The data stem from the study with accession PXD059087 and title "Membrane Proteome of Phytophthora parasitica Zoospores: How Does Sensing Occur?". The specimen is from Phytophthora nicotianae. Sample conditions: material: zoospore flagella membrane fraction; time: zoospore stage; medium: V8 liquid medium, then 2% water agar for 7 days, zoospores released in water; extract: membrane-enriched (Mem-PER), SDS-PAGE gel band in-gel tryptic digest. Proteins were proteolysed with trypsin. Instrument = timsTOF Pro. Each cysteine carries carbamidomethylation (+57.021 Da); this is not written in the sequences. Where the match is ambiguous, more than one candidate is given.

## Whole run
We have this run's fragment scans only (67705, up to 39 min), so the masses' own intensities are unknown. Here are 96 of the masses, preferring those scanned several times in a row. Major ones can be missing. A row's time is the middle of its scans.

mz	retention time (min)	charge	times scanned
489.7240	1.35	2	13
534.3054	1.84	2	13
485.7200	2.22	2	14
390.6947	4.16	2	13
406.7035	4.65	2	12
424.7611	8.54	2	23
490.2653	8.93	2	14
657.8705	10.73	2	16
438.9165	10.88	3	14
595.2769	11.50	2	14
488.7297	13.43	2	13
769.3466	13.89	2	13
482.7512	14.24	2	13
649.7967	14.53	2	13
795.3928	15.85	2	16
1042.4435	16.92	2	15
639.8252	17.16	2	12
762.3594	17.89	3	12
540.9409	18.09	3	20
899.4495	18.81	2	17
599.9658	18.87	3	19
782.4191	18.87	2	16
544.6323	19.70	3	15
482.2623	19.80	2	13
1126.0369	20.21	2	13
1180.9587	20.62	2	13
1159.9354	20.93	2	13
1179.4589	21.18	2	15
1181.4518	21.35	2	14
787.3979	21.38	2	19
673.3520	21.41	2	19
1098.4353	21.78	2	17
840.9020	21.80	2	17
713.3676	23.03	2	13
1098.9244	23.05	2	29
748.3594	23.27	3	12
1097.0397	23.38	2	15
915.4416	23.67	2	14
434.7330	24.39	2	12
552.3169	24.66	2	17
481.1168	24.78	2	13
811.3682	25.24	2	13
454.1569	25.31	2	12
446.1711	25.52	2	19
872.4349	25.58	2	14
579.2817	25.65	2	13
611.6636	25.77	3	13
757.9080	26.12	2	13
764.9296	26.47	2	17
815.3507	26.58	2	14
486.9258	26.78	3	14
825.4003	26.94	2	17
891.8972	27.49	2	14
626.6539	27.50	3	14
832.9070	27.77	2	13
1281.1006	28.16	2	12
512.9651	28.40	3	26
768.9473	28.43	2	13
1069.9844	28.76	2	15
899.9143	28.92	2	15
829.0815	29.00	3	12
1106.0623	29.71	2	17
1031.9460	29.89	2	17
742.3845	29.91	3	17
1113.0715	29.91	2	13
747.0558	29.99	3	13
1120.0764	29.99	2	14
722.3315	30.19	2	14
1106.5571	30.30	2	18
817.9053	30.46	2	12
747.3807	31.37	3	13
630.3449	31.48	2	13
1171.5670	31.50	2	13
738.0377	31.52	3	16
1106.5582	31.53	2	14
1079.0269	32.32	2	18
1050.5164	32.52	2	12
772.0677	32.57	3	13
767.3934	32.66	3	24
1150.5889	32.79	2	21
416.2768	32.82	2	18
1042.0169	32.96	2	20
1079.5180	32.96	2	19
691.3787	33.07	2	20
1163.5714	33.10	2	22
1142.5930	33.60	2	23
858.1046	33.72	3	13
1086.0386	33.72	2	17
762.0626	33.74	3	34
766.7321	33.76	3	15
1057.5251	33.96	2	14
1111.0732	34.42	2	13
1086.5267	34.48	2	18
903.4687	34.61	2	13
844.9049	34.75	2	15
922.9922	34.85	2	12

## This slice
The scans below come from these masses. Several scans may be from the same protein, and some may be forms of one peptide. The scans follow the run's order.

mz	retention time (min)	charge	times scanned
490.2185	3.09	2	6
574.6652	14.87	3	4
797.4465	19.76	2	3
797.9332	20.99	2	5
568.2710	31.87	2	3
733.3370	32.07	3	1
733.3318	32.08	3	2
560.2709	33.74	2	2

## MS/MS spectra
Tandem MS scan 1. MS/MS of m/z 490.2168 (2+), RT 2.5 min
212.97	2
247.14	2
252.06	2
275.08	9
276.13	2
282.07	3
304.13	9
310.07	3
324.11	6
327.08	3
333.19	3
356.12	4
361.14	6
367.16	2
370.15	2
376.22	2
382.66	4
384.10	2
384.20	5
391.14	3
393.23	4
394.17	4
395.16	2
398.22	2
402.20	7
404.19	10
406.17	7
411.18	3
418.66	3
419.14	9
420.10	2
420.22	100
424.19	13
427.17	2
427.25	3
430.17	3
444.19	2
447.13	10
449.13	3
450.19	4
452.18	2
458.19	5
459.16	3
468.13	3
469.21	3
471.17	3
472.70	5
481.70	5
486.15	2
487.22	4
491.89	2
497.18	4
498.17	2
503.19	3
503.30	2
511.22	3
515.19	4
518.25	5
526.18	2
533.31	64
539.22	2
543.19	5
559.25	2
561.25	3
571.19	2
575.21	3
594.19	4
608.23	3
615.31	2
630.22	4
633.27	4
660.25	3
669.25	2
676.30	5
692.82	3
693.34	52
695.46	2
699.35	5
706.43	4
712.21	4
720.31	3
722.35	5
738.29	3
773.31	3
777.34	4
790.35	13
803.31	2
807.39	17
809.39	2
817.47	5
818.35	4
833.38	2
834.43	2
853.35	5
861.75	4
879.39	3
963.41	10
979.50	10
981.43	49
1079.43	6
Sequence: GDNCISTGR (confidence 0.99)
Source protein: Nucleoside diphosphate kinase (L914_20849, W2M5G5)
Explained peaks: 333.19 [y3], 404.19 [y7^2], 420.22 [y4], 447.13 [b4], 481.70 [precursor-17^2], 503.19 [int(DNCI)], 533.31 [y5], 543.19 [b5-17], 630.22 [b6-17], 676.30 [y6-17], 693.34 [y6], 790.35 [y7-17], 807.39 [y7]

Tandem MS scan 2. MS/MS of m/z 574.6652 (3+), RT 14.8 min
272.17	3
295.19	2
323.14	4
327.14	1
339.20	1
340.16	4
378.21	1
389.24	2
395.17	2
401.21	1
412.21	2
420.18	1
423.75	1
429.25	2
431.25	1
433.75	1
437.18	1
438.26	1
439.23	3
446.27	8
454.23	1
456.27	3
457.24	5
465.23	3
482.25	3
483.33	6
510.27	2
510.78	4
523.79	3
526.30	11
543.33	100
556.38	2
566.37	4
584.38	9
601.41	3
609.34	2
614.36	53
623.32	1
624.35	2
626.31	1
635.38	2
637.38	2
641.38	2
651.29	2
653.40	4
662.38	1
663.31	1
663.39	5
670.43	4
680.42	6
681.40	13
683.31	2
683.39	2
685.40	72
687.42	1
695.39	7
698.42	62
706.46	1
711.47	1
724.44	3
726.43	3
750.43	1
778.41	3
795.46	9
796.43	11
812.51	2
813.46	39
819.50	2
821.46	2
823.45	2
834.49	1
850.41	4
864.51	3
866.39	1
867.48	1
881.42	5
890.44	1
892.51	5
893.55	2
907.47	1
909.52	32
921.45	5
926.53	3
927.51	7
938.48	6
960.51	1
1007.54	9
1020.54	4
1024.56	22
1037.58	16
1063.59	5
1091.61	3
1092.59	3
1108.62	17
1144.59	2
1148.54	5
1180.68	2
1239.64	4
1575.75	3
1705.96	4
Sequence: KILGATNPNQAAPGTLR (confidence 0.99)
Source protein: Nucleoside diphosphate kinase (L914_20849, W2M5G5)
Explained peaks: 272.17 [y5^2], 340.16 [int(PNQ)], 429.25 [y4-17], 446.27 [y4], 483.33 [b5], 510.78 [b10-17^2], 526.30 [y5-17], 543.33 [y5], 566.37 [b6-18], 584.38 [b6], 614.36 [y6], 670.43 [a7], 680.42 [b7-18], 681.40 [b7-17], 685.40 [y7], 698.42 [b7], 796.43 [y8-17], 813.46 [y8], 909.52 [b9], 927.51 [y9], 1007.54 [y10-17], 1020.54 [b10-17], 1024.56 [y10], 1037.58 [b10], 1108.62 [b11], 1239.64 [y12]

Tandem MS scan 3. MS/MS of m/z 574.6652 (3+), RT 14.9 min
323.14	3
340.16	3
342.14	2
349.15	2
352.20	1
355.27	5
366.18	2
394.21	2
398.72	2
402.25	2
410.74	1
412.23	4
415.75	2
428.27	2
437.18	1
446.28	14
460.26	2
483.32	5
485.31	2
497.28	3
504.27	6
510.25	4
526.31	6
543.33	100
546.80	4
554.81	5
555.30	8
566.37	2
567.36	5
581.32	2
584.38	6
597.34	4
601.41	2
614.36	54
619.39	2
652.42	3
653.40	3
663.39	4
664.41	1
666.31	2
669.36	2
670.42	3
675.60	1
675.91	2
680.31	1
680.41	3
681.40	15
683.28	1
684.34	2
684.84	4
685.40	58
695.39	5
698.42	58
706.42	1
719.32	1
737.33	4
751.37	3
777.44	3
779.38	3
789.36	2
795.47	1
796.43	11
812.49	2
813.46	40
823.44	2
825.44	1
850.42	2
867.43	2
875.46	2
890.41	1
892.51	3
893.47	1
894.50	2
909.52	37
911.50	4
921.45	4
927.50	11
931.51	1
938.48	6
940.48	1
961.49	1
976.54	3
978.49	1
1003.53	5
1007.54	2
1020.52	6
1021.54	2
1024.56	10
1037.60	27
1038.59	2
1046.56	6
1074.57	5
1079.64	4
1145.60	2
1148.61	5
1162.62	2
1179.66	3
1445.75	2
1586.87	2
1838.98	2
The same precursor as scan 2 and at about the same time. The peaks in common include scan 2's b9, y4, y5, y6, y7, y8, y9 and y10.
Sequence: KILGATNPNQAAPGTLR (confidence 0.99)
Source protein: Nucleoside diphosphate kinase (L914_20849, W2M5G5)
Explained peaks: 340.16 [int(PNQ)], 355.27 [b3], 398.72 [y8-17^2], 428.27 [y4-18], 446.28 [y4], 504.27 [y10-17^2], 526.31 [y5-17], 543.33 [y5], 554.81 [b11^2], 566.37 [b6-18], 567.36 [b6-17], 581.32 [b12-18^2], 584.38 [b6], 597.34 [y6-17], 614.36 [y6], 670.42 [a7], 680.41 [b7-18], 681.40 [b7-17], 685.40 [y7], 698.42 [b7], 795.47 [b8], 796.43 [y8-17], 813.46 [y8], 909.52 [b9], 927.50 [y9], 1007.54 [y10-17], 1024.56 [y10], 1162.62 [b12-17], 1179.66 [b12]

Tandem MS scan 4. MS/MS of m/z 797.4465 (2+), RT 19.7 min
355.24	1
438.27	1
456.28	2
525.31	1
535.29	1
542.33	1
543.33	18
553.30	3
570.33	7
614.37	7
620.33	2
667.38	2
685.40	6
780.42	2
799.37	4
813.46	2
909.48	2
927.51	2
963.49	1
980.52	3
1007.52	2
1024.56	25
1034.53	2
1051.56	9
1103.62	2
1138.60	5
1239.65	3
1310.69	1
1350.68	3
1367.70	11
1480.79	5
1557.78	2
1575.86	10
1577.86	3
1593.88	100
Against scan 2, the neutral mass is about 128.10 Da lighter. Shared peaks include that scan's y5, y6, y7, y8, y9, y10 and y12. Moved by the same mass: that scan's b5 to 355.24 (b4 here), b6 to 456.28 (b5 here), b7 to 570.33 (b6 here), b10 to 909.48 (b9 here), b11 to 980.52 (b10 here).
Sequence: ILGATNPNQAAPGTLR (confidence 0.99)
Source protein: Nucleoside diphosphate kinase (L914_20849, W2M5G5)
Explained peaks: 355.24 [b4], 438.27 [b5-18], 456.28 [b5], 525.31 [y5-18], 542.33 [a6], 543.33 [y5], 553.30 [b6-17], 570.33 [b6], 614.37 [y6], 620.33 [y12^2], 667.38 [b7], 685.40 [y7], 813.46 [y8], 909.48 [b9], 927.51 [y9], 963.49 [b10-17], 980.52 [b10], 1007.52 [y10-17], 1024.56 [y10], 1034.53 [b11-17], 1051.56 [b11], 1138.60 [y11], 1239.65 [y12], 1310.69 [y13], 1350.68 [y14-17], 1367.70 [y14], 1480.79 [y15], 1593.88 [precursor]

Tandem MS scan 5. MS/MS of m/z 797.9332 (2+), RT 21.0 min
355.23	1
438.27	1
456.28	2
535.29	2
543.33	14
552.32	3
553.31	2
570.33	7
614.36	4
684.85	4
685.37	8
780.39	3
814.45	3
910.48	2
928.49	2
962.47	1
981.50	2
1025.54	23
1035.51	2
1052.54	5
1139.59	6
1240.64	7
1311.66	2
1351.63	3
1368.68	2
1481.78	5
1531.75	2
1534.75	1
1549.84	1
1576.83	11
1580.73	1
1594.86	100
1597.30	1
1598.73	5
Compared with scan 4, this peptide measures about 0.97 Da heavier. The peaks in common include that scan's b4, b5, b6, y5 and y6. Moved by the same mass: that scan's b10 to 981.50, b11 to 1052.54, y8 to 814.45, y9 to 928.49, y10 to 1025.54.
Sequence: ILGATNPNQ(+0.98)AAPGTLR (confidence 0.95)
Source protein: Nucleoside diphosphate kinase (L914_20849, W2M5G5)
Explained peaks: 355.23 [b4], 438.27 [b5-18], 456.28 [b5], 543.33 [y5], 552.32 [b6-18], 553.31 [b6-17], 570.33 [b6], 614.36 [y6], 684.85 [y14^2], 814.45 [y8], 928.49 [y9], 981.50 [b10], 1025.54 [y10], 1035.51 [b11-17], 1052.54 [b11], 1139.59 [y11], 1240.64 [y12], 1311.66 [y13], 1368.68 [y14], 1481.78 [y15], 1594.86 [precursor]

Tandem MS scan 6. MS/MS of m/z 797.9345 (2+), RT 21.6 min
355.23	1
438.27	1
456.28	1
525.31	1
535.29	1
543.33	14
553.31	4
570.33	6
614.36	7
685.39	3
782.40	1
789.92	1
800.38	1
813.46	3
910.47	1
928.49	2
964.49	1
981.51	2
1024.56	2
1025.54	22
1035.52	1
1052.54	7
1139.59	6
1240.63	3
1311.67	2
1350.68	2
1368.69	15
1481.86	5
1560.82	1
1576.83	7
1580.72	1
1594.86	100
The same precursor as scan 5. A modification may sit on another residue here, which would move the fragments between the two sites. The peaks in common include that scan's y5, y6, y9, y10, y11, y12, y13 and y14.
Sequence: ILGATNPN(+0.98)QAAPGTLR (confidence 0.98)
Source protein: Nucleoside diphosphate kinase (L914_20849, W2M5G5)
Explained peaks: 438.27 [b5-18], 456.28 [b5], 543.33 [y5], 553.31 [b6-17], 570.33 [b6], 614.36 [y6], 782.40 [b8], 813.46 [y8], 910.47 [b9], 928.49 [y9], 964.49 [b10-17], 981.51 [b10], 1025.54 [y10], 1035.52 [b11-17], 1052.54 [b11], 1139.59 [y11], 1240.63 [y12], 1311.67 [y13], 1350.68 [y14-18], 1368.69 [y14], 1594.86 [precursor]

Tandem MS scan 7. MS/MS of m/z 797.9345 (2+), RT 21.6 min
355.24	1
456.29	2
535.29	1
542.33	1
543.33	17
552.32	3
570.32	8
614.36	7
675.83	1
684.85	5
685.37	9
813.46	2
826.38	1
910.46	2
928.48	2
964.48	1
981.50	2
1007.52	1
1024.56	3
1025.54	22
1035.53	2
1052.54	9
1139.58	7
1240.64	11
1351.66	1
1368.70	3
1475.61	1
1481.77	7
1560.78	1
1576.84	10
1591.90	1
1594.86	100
The same precursor as scan 6 and at about the same time. Recurring here: that scan's y5, y6, y8, y9, y10, y11, y12 and y14.
Sequence: ILGATNPN(+0.98)QAAPGTLR (confidence 0.95)
Source protein: Nucleoside diphosphate kinase (L914_20849, W2M5G5)
Explained peaks: 355.24 [b4], 456.29 [b5], 542.33 [a6], 543.33 [y5], 552.32 [b6-18], 570.32 [b6], 614.36 [y6], 675.83 [y14-18^2], 684.85 [y14^2], 813.46 [y8], 910.46 [b9], 928.48 [y9], 964.48 [b10-17], 981.50 [b10], 1007.52 [y10-18], 1025.54 [y10], 1035.53 [b11-17], 1052.54 [b11], 1139.58 [y11], 1240.64 [y12], 1351.66 [y14-17], 1368.70 [y14], 1481.77 [y15], 1594.86 [precursor]

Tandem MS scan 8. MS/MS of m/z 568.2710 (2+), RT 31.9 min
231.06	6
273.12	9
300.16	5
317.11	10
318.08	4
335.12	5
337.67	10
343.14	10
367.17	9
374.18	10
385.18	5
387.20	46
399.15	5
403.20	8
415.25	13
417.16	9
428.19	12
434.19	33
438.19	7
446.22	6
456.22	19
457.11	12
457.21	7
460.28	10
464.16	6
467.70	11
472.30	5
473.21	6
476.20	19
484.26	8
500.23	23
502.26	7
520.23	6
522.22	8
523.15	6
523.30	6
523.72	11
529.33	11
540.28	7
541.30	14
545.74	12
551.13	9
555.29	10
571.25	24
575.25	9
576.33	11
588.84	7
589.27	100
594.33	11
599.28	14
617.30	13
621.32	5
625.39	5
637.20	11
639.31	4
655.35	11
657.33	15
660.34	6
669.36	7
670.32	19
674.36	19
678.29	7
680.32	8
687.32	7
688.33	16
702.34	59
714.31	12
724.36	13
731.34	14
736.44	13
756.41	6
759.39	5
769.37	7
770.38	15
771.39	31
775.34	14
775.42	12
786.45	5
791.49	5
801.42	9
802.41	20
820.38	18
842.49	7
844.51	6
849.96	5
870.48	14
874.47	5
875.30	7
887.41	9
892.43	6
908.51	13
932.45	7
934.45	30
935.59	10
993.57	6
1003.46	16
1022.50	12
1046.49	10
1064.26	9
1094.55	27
Sequence: ALDSW(+15.99)IVSDN (confidence 0.90)
Source protein: Nucleoside diphosphate kinase (L914_20849, W2M5G5)
Explained peaks: 231.06 [y2-17], 300.16 [b3], 317.11 [y3-18], 335.12 [y3], 387.20 [b4], 403.20 [int(SW(+15.99)I)], 417.16 [y4-17], 434.19 [y4], 571.25 [b5-18], 589.27 [b5], 702.34 [b6], 731.34 [y6-18], 801.42 [b7], 1003.46 [b9], 1046.49 [y9-18]

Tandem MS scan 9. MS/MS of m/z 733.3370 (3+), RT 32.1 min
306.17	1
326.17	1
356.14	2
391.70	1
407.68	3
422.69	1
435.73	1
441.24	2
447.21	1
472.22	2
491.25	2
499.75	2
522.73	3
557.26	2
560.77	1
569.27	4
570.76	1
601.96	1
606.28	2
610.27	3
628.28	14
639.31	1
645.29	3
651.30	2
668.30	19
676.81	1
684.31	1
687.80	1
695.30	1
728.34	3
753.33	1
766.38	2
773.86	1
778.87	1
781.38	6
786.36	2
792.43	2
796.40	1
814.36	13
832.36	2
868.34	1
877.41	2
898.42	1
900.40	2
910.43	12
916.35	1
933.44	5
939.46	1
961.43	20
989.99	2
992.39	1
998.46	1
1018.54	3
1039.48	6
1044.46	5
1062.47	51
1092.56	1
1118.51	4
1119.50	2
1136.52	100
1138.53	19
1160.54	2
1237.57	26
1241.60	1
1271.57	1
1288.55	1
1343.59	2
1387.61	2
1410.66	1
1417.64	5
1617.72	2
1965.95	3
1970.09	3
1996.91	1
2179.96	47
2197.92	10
Sequence: HEITM(+15.99)WFTPEEISNYER (confidence 0.99)
Source protein: Nucleoside diphosphate kinase (L914_20849, W2M5G5)
Explained peaks: 407.68 [b6^2], 522.73 [b8-18^2], 610.27 [b5-18], 628.28 [b5], 668.30 [y5], 684.31 [y11-17^2], 781.38 [y6], 786.36 [a6], 814.36 [b6], 910.43 [y7], 933.44 [a7], 961.43 [b7], 1039.48 [y8], 1044.46 [b8-18], 1062.47 [b8], 1118.51 [y9-18], 1119.50 [y9-17], 1136.52 [y9], 1237.57 [y10], 1617.72 [b13]

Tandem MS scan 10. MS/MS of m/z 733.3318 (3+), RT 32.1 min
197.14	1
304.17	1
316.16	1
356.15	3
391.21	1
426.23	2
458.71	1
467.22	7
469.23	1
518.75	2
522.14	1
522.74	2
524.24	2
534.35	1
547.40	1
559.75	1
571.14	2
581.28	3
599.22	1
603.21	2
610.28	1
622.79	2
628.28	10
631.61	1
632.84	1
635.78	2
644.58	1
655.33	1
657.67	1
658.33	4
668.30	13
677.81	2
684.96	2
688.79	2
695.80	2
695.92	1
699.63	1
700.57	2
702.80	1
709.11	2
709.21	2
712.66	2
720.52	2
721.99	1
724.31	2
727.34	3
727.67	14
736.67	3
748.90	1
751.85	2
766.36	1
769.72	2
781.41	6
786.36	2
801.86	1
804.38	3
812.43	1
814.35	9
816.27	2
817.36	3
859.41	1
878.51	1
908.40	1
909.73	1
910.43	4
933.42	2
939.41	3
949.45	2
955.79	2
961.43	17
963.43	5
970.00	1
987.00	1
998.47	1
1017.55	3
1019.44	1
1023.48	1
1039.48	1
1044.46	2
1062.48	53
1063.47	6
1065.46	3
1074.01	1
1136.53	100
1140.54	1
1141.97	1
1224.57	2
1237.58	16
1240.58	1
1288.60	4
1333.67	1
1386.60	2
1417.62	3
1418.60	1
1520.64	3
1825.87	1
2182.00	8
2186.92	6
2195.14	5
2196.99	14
The same precursor as scan 9 and at about the same time. The peaks in common include scan 9's b6, b7, b8, y5, y7, y8, y9 and y10.
Sequence: HEITM(+15.99)WFTPEEISNYER (confidence 0.99)
Source protein: Nucleoside diphosphate kinase (L914_20849, W2M5G5)
Explained peaks: 304.17 [y2], 356.15 [int(PEE)], 467.22 [y3], 469.23 [int(PEEI)], 522.74 [b8-18^2], 559.75 [y9-18^2], 581.28 [y4], 610.28 [y10-18^2], 628.28 [b5], 635.78 [b10-18^2], 668.30 [y5], 727.34 [precursor-18^3], 727.67 [precursor-17^3], 786.36 [a6], 814.35 [b6], 910.43 [y7], 939.41 [b15-17^2], 961.43 [b7], 998.47 [b8-64], 1039.48 [y8], 1044.46 [b8-18], 1062.48 [b8], 1136.53 [y9], 1224.57 [b10-64], 1237.58 [y10], 1288.60 [b10], 1417.62 [b11]

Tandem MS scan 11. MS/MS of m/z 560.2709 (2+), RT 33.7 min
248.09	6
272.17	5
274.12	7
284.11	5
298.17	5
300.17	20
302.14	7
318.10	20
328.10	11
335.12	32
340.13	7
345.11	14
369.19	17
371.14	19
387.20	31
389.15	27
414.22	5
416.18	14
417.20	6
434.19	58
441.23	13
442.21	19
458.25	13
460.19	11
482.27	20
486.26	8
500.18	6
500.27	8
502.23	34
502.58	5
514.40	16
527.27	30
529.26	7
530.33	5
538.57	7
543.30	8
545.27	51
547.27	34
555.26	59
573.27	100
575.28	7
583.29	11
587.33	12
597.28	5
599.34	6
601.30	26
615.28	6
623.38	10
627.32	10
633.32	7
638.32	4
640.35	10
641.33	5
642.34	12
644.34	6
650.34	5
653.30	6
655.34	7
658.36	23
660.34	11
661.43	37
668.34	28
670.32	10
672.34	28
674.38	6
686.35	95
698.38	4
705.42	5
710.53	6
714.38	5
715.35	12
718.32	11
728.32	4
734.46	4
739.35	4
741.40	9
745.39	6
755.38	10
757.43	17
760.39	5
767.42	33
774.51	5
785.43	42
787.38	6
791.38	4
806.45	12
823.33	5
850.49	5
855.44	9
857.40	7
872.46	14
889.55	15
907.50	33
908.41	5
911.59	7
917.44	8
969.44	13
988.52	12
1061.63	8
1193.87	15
Against scan 8, this peptide measures about 16.00 Da lighter. The peaks in common include that scan's y3 and y4. Shifted by that mass: scan 8's b5 to 573.27, b6 to 686.35, b7 to 785.43.
Sequence: ALDSWIVSDN (confidence 0.90)
Source protein: Nucleoside diphosphate kinase (L914_20849, W2M5G5)
Explained peaks: 248.09 [y2], 302.14 [int(VSD)], 335.12 [y3], 389.15 [int(DSW)], 416.18 [y4-18], 434.19 [y4], 529.26 [y5-18], 545.27 [a5], 547.27 [y5], 555.26 [b5-18], 573.27 [b5], 658.36 [a6], 668.34 [b6-18], 686.35 [b6], 715.35 [y6-18], 757.43 [a7], 767.42 [b7-18], 785.43 [b7], 872.46 [b8]

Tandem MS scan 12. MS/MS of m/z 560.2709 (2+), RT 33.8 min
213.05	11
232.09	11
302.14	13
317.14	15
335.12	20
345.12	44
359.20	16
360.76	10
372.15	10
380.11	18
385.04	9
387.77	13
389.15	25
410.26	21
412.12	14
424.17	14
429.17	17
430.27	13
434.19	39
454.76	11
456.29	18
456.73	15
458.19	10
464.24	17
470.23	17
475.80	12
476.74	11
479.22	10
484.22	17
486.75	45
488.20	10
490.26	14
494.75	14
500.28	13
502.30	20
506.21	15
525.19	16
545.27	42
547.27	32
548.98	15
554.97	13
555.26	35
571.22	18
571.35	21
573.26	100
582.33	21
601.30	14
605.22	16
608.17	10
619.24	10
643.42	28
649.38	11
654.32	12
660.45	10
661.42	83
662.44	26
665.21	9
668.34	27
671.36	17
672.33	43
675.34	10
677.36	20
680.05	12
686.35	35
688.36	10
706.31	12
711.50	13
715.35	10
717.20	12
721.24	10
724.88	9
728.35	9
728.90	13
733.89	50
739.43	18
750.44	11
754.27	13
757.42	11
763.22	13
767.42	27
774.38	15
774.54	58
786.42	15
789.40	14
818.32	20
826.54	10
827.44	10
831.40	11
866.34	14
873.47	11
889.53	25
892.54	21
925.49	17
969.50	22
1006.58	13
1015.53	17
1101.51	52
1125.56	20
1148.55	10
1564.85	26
The same precursor as scan 11 and at about the same time. The peaks in common include that scan's b5, b6, y3, y4 and y5.
Sequence: ALDSWIVSDN (confidence 0.90)
Source protein: Nucleoside diphosphate kinase (L914_20849, W2M5G5)
Explained peaks: 335.12 [y3], 434.19 [y4], 545.27 [a5], 547.27 [y5], 555.26 [b5-18], 573.26 [b5], 668.34 [b6-18], 686.35 [b6], 715.35 [y6-18]

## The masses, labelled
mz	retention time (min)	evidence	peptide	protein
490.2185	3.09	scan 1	GDNCISTGR	Nucleoside diphosphate kinase (W2M5G5)
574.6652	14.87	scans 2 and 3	KILGATNPNQAAPGTLR	Nucleoside diphosphate kinase (W2M5G5)
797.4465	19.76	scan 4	ILGATNPNQAAPGTLR	Nucleoside diphosphate kinase (W2M5G5)
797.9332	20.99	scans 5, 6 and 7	ILGATNPN(+0.98)QAAPGTLR	Nucleoside diphosphate kinase (W2M5G5)
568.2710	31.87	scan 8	ALDSW(+15.99)IVSDN	Nucleoside diphosphate kinase (W2M5G5)
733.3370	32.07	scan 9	HEITM(+15.99)WFTPEEISNYER	Nucleoside diphosphate kinase (W2M5G5)
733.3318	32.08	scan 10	HEITM(+15.99)WFTPEEISNYER	Nucleoside diphosphate kinase (W2M5G5)
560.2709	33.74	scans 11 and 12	ALDSWIVSDN	Nucleoside diphosphate kinase (W2M5G5)

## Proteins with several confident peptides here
- Scans 1, 2, 3, 4, 5, 6, 7, 8, 9, 10, 11 and 12: 5 peptides of Nucleoside diphosphate kinase (L914_20849, W2M5G5). These scans cover residues 160-185 and 199-225 of its 225 residues.